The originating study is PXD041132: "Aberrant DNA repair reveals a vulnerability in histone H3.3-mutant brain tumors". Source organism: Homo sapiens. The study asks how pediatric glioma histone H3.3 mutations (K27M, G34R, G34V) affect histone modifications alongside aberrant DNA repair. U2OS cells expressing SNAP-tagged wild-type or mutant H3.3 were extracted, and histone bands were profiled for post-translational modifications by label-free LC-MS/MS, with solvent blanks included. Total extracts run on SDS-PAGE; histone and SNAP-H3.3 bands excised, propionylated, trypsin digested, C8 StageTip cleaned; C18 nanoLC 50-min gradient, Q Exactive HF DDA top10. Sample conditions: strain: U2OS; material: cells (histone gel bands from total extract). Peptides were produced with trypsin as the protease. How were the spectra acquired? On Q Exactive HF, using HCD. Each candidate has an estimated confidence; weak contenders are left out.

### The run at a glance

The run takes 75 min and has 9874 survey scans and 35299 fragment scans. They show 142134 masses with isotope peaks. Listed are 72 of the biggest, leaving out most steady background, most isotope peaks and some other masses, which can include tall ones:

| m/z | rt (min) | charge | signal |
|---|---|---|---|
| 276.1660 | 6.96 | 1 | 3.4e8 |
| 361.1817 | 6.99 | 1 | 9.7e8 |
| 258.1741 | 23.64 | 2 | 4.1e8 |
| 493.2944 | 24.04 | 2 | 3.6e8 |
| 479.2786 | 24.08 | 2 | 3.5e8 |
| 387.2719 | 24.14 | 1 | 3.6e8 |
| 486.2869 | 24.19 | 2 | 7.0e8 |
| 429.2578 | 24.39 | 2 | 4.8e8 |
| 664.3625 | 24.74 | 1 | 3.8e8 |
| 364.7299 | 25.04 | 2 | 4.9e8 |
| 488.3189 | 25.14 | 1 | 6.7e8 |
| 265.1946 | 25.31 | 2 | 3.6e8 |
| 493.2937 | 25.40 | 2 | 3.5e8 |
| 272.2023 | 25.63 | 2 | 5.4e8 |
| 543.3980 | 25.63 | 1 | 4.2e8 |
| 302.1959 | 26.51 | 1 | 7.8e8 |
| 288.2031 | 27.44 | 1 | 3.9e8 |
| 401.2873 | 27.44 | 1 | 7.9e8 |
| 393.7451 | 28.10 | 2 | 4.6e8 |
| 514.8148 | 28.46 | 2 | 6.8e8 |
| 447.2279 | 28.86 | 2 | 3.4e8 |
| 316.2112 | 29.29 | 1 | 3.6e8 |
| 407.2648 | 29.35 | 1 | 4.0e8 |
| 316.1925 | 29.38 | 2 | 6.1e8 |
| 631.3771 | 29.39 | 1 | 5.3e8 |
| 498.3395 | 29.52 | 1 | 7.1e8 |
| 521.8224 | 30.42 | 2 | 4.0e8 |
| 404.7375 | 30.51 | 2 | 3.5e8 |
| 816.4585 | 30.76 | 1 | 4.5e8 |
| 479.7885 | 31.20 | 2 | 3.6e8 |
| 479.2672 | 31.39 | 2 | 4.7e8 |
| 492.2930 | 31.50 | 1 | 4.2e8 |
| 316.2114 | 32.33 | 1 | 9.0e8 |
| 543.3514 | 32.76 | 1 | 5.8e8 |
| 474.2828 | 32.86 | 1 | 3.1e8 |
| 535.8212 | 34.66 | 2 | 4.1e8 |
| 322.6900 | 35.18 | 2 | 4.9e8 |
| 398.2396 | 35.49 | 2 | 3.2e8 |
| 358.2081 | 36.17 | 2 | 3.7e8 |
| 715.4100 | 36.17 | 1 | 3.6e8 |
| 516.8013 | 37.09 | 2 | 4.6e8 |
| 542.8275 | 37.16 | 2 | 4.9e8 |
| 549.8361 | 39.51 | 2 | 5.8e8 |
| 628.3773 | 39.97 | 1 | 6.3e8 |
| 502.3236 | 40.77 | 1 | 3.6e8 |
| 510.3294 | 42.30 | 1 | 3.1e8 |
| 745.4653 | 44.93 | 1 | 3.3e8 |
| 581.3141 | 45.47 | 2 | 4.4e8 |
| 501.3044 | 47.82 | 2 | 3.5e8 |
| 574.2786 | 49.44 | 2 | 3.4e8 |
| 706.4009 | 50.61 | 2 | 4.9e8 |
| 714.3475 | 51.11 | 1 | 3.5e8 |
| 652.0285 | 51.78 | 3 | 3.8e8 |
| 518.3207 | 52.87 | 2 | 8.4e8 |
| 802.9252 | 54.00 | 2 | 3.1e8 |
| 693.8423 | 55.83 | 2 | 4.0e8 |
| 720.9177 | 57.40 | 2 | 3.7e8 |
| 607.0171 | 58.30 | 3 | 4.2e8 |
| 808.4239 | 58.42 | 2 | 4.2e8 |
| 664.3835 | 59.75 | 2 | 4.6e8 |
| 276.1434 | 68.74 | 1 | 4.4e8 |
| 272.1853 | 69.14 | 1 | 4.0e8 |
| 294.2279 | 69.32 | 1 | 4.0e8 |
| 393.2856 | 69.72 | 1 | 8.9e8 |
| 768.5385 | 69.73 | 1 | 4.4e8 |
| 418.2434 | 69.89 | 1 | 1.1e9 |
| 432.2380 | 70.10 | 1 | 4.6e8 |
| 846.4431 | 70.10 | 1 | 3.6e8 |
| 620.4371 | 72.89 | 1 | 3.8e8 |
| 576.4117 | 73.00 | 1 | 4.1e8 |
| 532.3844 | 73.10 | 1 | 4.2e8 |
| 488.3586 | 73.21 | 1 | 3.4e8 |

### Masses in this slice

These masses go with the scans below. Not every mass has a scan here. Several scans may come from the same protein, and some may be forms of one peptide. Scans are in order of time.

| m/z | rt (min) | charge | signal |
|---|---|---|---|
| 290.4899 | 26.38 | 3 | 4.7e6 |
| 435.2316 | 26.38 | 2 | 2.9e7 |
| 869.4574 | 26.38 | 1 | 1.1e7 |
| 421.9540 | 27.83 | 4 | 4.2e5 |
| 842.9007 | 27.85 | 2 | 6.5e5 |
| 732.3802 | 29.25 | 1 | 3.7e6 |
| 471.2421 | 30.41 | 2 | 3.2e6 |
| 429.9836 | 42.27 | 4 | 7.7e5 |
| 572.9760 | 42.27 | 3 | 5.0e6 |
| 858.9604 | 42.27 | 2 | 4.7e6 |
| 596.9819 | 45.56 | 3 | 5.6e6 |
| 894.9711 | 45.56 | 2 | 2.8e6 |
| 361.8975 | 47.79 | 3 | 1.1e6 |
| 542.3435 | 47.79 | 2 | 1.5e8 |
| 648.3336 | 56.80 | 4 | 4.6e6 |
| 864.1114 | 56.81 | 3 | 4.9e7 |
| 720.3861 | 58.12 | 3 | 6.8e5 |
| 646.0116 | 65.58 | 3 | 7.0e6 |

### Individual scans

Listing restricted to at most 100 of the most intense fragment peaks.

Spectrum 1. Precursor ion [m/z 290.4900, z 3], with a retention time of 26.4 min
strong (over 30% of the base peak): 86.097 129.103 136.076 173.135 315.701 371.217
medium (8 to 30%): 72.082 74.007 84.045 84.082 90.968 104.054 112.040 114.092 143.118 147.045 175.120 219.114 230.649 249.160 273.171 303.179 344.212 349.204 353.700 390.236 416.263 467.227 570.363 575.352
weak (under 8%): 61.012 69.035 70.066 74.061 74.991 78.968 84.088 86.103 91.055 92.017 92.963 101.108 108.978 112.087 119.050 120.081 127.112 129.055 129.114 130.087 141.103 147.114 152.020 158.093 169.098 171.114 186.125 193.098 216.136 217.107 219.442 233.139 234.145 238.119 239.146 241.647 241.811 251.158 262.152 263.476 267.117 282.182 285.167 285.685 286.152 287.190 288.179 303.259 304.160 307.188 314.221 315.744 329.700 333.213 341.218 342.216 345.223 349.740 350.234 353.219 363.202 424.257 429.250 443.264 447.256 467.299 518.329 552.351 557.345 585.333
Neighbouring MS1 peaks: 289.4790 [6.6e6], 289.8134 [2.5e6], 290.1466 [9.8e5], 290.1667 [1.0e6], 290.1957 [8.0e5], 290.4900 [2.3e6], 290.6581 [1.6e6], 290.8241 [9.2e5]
Potential peptides:
#1 YMGKGVSK: firm, 99%
Source protein: Alpha-enolase (ENO1, P06733)
Assigned peaks: 72.082 imm. V | 74.061 y1^2+ | 84.082 imm. K-NH3 | 101.108 imm. K | 104.054 imm. M | 129.103 y1-H2O | 130.087 y1-NH3 | 136.076 imm. Y | 147.114 y1 | 216.136 y2-H2O | 234.145 y2 | 251.158 y5-NH3^2+ | 267.117 a2 | 288.179 y6^2+ | 333.213 y3 | 342.216 int GKGV | 353.700 y7^2+ | 390.236 y4 | 518.329 y5 | 557.345 y6-H2O | 575.352 y6

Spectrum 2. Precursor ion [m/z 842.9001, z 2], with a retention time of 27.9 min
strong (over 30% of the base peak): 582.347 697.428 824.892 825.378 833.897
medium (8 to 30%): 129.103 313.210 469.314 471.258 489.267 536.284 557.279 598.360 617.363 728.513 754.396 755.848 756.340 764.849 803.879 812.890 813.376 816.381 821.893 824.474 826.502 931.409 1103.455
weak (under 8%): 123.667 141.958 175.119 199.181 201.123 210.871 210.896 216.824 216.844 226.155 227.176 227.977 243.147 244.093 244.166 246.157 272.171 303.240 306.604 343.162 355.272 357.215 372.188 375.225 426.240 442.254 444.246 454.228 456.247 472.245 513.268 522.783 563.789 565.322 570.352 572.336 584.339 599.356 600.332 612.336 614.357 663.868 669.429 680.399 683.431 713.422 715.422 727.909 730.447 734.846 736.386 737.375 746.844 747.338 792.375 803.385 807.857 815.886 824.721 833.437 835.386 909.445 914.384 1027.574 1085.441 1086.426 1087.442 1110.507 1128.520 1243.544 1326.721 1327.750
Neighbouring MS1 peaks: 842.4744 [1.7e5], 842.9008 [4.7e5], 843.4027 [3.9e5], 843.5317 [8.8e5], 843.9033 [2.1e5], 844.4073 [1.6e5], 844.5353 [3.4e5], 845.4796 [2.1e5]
Potential peptides:
#1 RREDQMDGDGPRPR: firm, 99%
Source protein: Surfeit locus protein 2 (SURF2, Q15527)
Assigned peaks: 175.119 y1 | 272.171 y2 | 313.210 b2 | 442.254 b3 | 557.279 b4 | 565.322 y5-NH3 | 582.347 y5 | 736.386 y7-H2O | 737.375 y7-NH3 | 746.844 b13-H2O^2+ | 747.338 b13-NH3^2+ | 754.396 y7 | 755.848 b13^2+ | 756.340 y13-NH3^2+ | 764.849 y13^2+ | 816.381 b6 | 833.897 precursor-H2O^2+ | 914.384 b7-NH3 | 931.409 b7 | 1085.441 b9-H2O | 1086.426 b9-NH3 | 1103.455 b9 | 1110.507 y10-H2O | 1128.520 y10 | 1243.544 y11

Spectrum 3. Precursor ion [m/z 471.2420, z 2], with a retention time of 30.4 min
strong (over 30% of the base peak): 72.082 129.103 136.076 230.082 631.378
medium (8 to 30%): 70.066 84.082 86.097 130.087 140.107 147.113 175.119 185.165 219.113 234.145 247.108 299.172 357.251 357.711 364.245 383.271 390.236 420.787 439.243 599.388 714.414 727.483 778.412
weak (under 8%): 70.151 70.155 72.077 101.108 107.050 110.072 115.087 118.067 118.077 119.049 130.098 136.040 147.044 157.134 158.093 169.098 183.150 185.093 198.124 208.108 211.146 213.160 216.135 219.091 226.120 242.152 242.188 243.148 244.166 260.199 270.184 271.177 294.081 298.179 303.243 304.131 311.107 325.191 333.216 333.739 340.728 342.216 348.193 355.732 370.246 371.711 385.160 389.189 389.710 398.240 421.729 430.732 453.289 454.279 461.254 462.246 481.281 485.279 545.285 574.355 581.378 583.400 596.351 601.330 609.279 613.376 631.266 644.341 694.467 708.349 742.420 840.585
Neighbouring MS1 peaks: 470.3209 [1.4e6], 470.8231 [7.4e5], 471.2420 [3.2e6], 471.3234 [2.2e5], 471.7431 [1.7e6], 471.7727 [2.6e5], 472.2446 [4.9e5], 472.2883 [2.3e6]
Relative to scan 1, this peptide measures about 72.02 Da heavier. Recurring here: that scan's y1, y2, y3 and y4. Moved by the same mass, divided by the ion's charge: scan 1's y7^2+ to 389.710.
Potential peptides:
#1 YM(+15.99)GK(+56.03)GVSK: good, 90%
Source protein: Alpha-enolase (ENO1, P06733)
Assigned peaks: 72.082 imm. V | 84.082 imm. K-NH3 | 101.108 imm. K | 129.103 y1-H2O | 130.087 y1-NH3 | 136.076 imm. Y | 147.113 y1 | 216.135 y2-H2O | 234.145 y2 | 247.108 b2-CH4SO | 299.172 int GK(+56.03)G | 304.131 b3-CH4SO | 311.107 b2 | 333.216 y3 | 357.711 y7-CH4SO^2+ | 389.189 b7-H2O^2+ | 389.710 y7^2+ | 390.236 y4 | 398.240 int GK(+56.03)GV | 439.243 precursor-CH4SO^2+ | 574.355 y5 | 609.279 b5 | 631.378 y6 | 644.341 b6-CH4SO | 714.414 y7-CH4SO | 778.412 y7

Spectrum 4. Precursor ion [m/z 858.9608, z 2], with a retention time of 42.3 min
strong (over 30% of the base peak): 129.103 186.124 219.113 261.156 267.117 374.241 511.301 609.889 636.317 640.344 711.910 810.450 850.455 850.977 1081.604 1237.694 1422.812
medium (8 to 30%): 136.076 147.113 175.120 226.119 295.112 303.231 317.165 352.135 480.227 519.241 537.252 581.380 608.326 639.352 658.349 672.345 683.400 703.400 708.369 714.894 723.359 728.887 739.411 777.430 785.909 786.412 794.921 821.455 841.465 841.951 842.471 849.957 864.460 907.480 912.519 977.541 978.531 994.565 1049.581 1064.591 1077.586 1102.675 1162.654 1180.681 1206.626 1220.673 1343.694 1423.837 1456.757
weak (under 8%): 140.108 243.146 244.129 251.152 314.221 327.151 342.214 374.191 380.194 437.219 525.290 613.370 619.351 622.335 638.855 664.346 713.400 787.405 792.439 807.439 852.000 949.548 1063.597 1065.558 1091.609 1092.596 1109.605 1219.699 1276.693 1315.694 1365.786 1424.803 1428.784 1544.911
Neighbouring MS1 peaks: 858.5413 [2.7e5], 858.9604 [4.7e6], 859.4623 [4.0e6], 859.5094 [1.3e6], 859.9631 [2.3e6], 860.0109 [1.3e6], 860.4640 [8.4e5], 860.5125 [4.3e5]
Relative to scan 1, this peptide measures about 847.46 Da heavier. Shared peaks include that scan's y1. Shifted by that mass: scan 1's y2 to 1081.604 (y9 here), y3 to 1180.681 (y10 here), y4 to 1237.694 (y11 here), y5 to 1365.786 (y12 here), y6 to 1422.812 (y13 here).
Potential peptides:
#1 YMGKGVSK(+56.03)AVEHINK: good, 90%
Source protein: Alpha-enolase (ENO1, P06733)
Assigned peaks: 129.103 y1-H2O | 136.076 imm. Y | 147.113 y1 | 186.124 int GK | 243.146 y2-H2O | 244.129 y2-NH3 | 251.152 int HI | 261.156 y2 | 267.117 a2 | 295.112 b2 | 317.165 int MGK | 342.214 int GKGV | 352.135 b3 | 374.241 y3 | 380.194 int EHI | 437.219 int AVEH | 480.227 b4 | 511.301 y4 | 519.241 b5-H2O | 537.252 b5 | 608.326 a6 | 619.351 y11^2+ | 622.335 y5-H2O | 636.317 b6 | 640.344 y5 | 672.345 b12^2+ | 683.400 y12^2+ | 703.400 y13-NH3^2+ | 711.910 y13^2+ | 723.359 b7 | 728.887 b13^2+ | 739.411 y6 | 777.430 y14^2+ | 785.909 b14^2+ | 786.412 b14^2+ 13C | 792.439 y7-H2O | 810.450 y7 | 849.957 precursor-H2O^2+ | 850.455 precursor-NH3^2+ | 907.480 b8 | 977.541 y8-NH3 | 994.565 y8 | 1049.581 a10 | 1063.597 y9-H2O | 1077.586 b10 | 1081.604 y9 | 1162.654 y10-H2O | 1180.681 y10 | 1206.626 b11 | 1220.673 y11-NH3 | 1237.694 y11 | 1315.694 a12 | 1343.694 b12 | 1365.786 y12 | 1422.812 y13 | 1456.757 b13

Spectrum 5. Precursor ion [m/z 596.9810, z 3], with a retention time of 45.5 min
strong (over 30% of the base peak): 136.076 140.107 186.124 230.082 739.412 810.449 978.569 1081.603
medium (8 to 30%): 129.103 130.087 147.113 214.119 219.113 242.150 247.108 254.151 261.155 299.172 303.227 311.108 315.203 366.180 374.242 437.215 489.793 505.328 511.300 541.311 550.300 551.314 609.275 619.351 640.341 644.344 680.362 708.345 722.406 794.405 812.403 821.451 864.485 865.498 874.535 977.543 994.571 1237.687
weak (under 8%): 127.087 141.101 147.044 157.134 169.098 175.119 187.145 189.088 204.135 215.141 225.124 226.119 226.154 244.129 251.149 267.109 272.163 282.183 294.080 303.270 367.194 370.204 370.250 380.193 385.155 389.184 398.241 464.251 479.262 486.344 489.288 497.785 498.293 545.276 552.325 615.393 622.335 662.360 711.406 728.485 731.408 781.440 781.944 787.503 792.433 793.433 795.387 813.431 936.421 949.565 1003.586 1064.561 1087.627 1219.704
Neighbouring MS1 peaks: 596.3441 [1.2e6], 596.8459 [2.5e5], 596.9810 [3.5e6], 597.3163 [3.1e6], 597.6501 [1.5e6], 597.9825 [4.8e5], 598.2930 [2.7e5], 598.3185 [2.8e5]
Relative to scan 4, the neutral mass is about 72.01 Da heavier. Shared peaks include that scan's y4, y5, y6, y7, y8, y9, y11 and y11^2+. Moved by the same mass, divided by the ion's charge: scan 4's b5 to 609.275, b6 to 708.345, y14^2+ to 813.431.
Potential peptides:
#1 YM(+15.99)GK(+56.03)GVSK(+56.03)AVEHINK: good, 90%
Source protein: Alpha-enolase (ENO1, P06733)
Assigned peaks: 129.103 y1-H2O | 130.087 y1-NH3 | 136.076 imm. Y | 147.113 y1 | 244.129 y2-NH3 | 247.108 b2-CH4SO | 261.155 y2 | 299.172 int GK(+56.03)G | 311.108 b2 | 366.180 int VEH | 370.204 y6^2+ | 374.242 y3 | 380.193 int EHI | 389.184 b7-H2O^2+ | 398.241 int GK(+56.03)GV | 437.215 int AVEH | 479.262 int VEHI | 497.785 y8^2+ | 511.300 y4 | 541.311 y9^2+ | 545.276 b5-CH4SO | 609.275 b5 | 619.351 y11^2+ | 622.335 y5-H2O | 640.341 y5 | 644.344 b6-CH4SO | 708.345 b6 | 711.406 y12^2+ | 731.408 y13-NH3^2+ | 739.412 y6 | 781.440 y14-CH4SO^2+ | 781.944 y14-CH4SO^2+ 13C | 792.433 y7-H2O | 793.433 y7-NH3 | 810.449 y7 | 813.431 y14^2+ | 977.543 y8-NH3 | 994.571 y8 | 1064.561 y9-NH3 | 1081.603 y9 | 1237.687 y11

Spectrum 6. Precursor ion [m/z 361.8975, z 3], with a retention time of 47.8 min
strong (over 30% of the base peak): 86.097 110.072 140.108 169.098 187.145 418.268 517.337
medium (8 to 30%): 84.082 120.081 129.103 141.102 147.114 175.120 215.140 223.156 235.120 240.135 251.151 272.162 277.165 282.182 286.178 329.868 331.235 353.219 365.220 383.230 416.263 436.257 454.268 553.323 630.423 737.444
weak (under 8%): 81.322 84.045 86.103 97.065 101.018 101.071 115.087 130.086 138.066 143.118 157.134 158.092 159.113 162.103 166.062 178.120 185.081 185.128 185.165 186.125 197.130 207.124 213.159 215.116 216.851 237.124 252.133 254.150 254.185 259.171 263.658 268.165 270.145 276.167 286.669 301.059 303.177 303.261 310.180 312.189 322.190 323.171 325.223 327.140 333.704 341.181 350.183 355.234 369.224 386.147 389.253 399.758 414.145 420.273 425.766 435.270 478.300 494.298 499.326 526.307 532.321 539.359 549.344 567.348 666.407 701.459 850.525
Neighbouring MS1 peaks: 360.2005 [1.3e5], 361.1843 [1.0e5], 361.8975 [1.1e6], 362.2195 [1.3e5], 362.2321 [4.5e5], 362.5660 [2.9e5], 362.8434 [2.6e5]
Potential peptides:
#1 TIAPALVSK(+56.03)K: good, 90%
Source protein: Alpha-enolase (ENO1, P06733)
Assigned peaks: 84.082 imm. K-NH3 | 86.097 imm. L/I | 129.103 y1-H2O | 130.086 y1-NH3 | 141.102 int AP-CO | 147.114 y1 | 157.134 int IA-CO | 169.098 int AP | 185.128 int IA | 185.165 int LV-CO | 187.145 a2 | 197.130 b2-H2O | 213.159 int LV | 215.140 b2 | 240.135 int APA | 254.150 int SK(+56.03)-H2O | 259.171 y4^2+ | 268.165 b3-H2O | 272.162 int SK(+56.03) | 282.182 int IAP | 286.178 b3 | 331.235 y2 | 353.219 int IAPA | 355.234 a4 | 365.220 b4-H2O | 383.230 b4 | 399.758 y7^2+ | 418.268 y3 | 436.257 b5-H2O | 454.268 b5 | 499.326 y4-H2O | 517.337 y4 | 539.359 a6 | 549.344 b6-H2O | 567.348 b6 | 630.423 y5 | 701.459 y6

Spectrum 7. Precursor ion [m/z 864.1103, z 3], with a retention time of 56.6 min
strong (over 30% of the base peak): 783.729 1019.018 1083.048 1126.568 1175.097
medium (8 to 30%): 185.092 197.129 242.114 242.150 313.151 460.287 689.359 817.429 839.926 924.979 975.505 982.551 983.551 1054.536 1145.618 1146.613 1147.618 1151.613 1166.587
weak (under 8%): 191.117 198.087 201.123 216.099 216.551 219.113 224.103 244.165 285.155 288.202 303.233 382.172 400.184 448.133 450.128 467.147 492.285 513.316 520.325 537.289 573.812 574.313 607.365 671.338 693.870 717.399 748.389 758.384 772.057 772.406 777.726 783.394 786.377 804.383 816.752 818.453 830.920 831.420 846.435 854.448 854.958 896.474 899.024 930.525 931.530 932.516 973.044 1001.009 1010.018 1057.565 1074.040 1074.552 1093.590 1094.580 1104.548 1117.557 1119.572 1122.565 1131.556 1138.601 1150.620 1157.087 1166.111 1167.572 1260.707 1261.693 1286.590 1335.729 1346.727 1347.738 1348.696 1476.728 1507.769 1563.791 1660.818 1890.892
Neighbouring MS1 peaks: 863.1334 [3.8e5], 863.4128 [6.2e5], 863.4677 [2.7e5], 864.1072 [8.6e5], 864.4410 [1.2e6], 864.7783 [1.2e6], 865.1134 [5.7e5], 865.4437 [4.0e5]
Potential peptides:
#1 AAVPSGASTGIYEALELRDNDK(+56.03)TR: good, 85%
#2 anything else: speculative, 15%
Source protein: Alpha-enolase (ENO1, P06733)
Assigned peaks: 185.092 int PS | 197.129 int VP | 198.087 int SGA-H2O | 216.099 int SGA | 224.103 int PSG-H2O | 242.114 int PSG | 242.150 b3 | 313.151 int PSGA | 400.184 int PSGAS | 460.287 y3 | 537.289 y8^2+ | 671.338 y5-H2O | 689.359 y5 | 693.870 y11^2+ | 758.384 y12^2+ | 783.729 y21^3+ | 786.377 y6-H2O | 804.383 y6 | 816.752 y22^3+ | 830.920 y13-H2O^2+ | 831.420 y13-NH3^2+ | 839.926 y13^2+ | 896.474 y14^2+ | 924.979 y15^2+ | 975.505 y16^2+ | 1010.018 y17-H2O^2+ | 1019.018 y17^2+ | 1054.536 y18^2+ | 1074.040 y19-H2O^2+ | 1074.552 y19-NH3^2+ | 1083.048 y19^2+ | 1117.557 y20-H2O^2+ | 1126.568 y20^2+ | 1166.587 y21-NH3^2+ | 1175.097 y21^2+ | 1660.818 y13-H2O

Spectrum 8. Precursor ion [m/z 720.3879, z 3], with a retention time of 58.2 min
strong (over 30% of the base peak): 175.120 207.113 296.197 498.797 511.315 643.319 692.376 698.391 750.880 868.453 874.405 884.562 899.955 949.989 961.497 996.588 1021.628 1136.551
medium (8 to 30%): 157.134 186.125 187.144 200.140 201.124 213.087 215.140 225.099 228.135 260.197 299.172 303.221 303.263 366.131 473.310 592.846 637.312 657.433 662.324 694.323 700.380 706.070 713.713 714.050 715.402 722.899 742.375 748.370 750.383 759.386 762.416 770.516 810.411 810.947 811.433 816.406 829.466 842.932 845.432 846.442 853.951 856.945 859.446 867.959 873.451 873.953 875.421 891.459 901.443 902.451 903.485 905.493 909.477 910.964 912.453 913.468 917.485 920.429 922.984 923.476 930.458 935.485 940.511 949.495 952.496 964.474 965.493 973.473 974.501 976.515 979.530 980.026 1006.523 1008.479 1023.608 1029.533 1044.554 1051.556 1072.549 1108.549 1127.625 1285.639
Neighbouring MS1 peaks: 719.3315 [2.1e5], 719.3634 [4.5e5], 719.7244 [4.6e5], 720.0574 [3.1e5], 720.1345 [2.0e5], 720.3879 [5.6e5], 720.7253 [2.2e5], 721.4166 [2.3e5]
Potential peptides:
#1 EAM(+15.99)RIGAEVYHNLK(+56.03)NVIK as its M+2 isotope: good, 90%
Source protein: Alpha-enolase (ENO1, P06733)
Assigned peaks: 260.197 y2 | 473.310 y4 | 511.315 y8^2+ | 592.846 y9^2+ | 637.312 b11^2+ | 657.433 y5 | 694.323 b12^2+ | 698.391 y11-NH3^2+ | 713.713 precursor-H2O^3+ | 714.050 precursor-NH3^3+ | 750.880 b13^2+ | 762.416 y13-NH3^2+ | 770.516 y6 | 810.411 b8-CH4SO | 842.932 b14^2+ | 874.405 b8 | 884.562 y7 | 899.955 b15^2+ | 949.495 b16^2+ | 949.989 b16^2+ 13C | 973.473 b9 | 1021.628 y8 | 1072.549 b10-CH4SO | 1108.549 a10 | 1136.551 b10

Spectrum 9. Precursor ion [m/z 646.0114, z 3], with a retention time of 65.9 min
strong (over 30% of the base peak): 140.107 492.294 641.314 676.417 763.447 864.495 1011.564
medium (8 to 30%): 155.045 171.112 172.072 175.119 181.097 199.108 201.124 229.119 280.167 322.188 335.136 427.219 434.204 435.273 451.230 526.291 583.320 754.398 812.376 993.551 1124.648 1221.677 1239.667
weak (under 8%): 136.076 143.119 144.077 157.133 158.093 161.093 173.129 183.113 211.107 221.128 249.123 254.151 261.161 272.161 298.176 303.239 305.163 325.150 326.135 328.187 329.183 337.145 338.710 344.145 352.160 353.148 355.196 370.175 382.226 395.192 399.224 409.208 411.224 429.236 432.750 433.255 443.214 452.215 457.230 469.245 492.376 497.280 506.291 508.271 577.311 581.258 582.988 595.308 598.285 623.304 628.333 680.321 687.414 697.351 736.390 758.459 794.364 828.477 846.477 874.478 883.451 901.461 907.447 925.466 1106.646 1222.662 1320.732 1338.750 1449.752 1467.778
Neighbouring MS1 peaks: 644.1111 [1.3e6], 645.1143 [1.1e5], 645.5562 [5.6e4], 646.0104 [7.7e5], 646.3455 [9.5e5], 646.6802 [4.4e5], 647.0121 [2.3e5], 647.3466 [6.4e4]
Potential peptides:
#1 GNPTVEVDLFTSK(+56.03)GLFR: good, 90%
Source protein: Alpha-enolase (ENO1, P06733)
Assigned peaks: 143.119 int GL-CO | 144.077 a2 | 155.045 b2-NH3 | 158.093 y1-NH3 | 171.112 int GL | 172.072 b2 | 173.129 int TV-CO | 175.119 y1 | 181.097 int PT-H2O | 183.113 int TV-H2O | 199.108 int PT | 201.124 int TV | 211.107 int VE-H2O | 221.128 int FT-CO | 229.119 int VE | 249.123 int FT | 254.151 int SK(+56.03)-H2O | 261.161 int LF | 272.161 int SK(+56.03) | 280.167 int PTV-H2O | 298.176 int PTV | 305.163 y2-NH3 | 322.188 y2 | 326.135 int EVD-H2O | 328.187 int VEV | 329.183 int SK(+56.03)G | 338.710 y5^2+ | 344.145 int EVD | 352.160 b4-H2O | 353.148 b4-NH3 | 370.175 b4 | 382.226 y6^2+ | 427.219 int PTVE | 429.236 int TVEV | 432.750 y7^2+ | 433.255 y7^2+ 13C | 435.273 y3 | 443.214 int VEVD | 451.230 b5-H2O | 452.215 b5-NH3 | 457.230 int EVDL | 469.245 b5 | 492.294 y4 | 497.280 y8-H2O^2+ | 506.291 y8^2+ | 526.291 int PTVEV | 581.258 b6-NH3 | 598.285 b6 | 641.314 int PTVEVD | 676.417 y5 | 680.321 b7-NH3 | 697.351 b7 | 763.447 y6 | 794.364 b8-H2O | 812.376 b8 | 846.477 y7-H2O | 864.495 y7 | 874.478 y15-NH3^2+ | 907.447 b9-H2O | 925.466 b9 | 993.551 y8-H2O | 1011.564 y8 | 1106.646 y9-H2O | 1124.648 y9 | 1221.677 y10-H2O | 1222.662 y10-NH3 | 1239.667 y10 | 1320.732 y11-H2O | 1338.750 y11 | 1467.778 y12

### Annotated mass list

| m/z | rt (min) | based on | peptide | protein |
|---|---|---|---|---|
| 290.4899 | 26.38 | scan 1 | YMGKGVSK | ENO1 |
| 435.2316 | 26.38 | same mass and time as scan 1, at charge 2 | YMGKGVSK | ENO1 |
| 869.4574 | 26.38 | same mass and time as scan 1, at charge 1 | YMGKGVSK | ENO1 |
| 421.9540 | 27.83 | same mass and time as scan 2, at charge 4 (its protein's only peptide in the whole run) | RREDQMDGDGPRPR | SURF2 (rests on one peptide) |
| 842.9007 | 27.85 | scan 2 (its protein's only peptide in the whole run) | RREDQMDGDGPRPR | SURF2 (rests on one peptide) |
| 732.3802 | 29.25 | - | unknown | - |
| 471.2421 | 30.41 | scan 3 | YM(+15.99)GK(+56.03)GVSK | ENO1 |
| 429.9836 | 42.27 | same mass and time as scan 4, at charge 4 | YMGKGVSK(+56.03)AVEHINK | ENO1 |
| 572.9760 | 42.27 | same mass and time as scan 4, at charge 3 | YMGKGVSK(+56.03)AVEHINK | ENO1 |
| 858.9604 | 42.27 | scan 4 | YMGKGVSK(+56.03)AVEHINK | ENO1 |
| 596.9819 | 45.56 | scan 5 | YM(+15.99)GK(+56.03)GVSK(+56.03)AVEHINK | ENO1 |
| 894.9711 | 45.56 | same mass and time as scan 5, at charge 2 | YM(+15.99)GK(+56.03)GVSK(+56.03)AVEHINK | ENO1 |
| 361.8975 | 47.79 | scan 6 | TIAPALVSK(+56.03)K | ENO1 |
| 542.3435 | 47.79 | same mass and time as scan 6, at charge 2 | TIAPALVSK(+56.03)K | ENO1 |
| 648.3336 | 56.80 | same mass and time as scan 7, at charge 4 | AAVPSGASTGIYEALELRDNDK(+56.03)TR | ENO1 |
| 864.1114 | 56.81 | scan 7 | AAVPSGASTGIYEALELRDNDK(+56.03)TR | ENO1 |
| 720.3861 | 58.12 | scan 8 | EAM(+15.99)RIGAEVYHNLK(+56.03)NVIK as its M+2 isotope | ENO1 |
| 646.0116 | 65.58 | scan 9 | GNPTVEVDLFTSK(+56.03)GLFR | ENO1 |

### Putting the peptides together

- Scans 1, 3, 4, 5, 6, 7, 8 and 9: 6 peptides of Alpha-enolase (ENO1, P06733). These scans cover residues 16-81 and 180-197 of its 434 residues.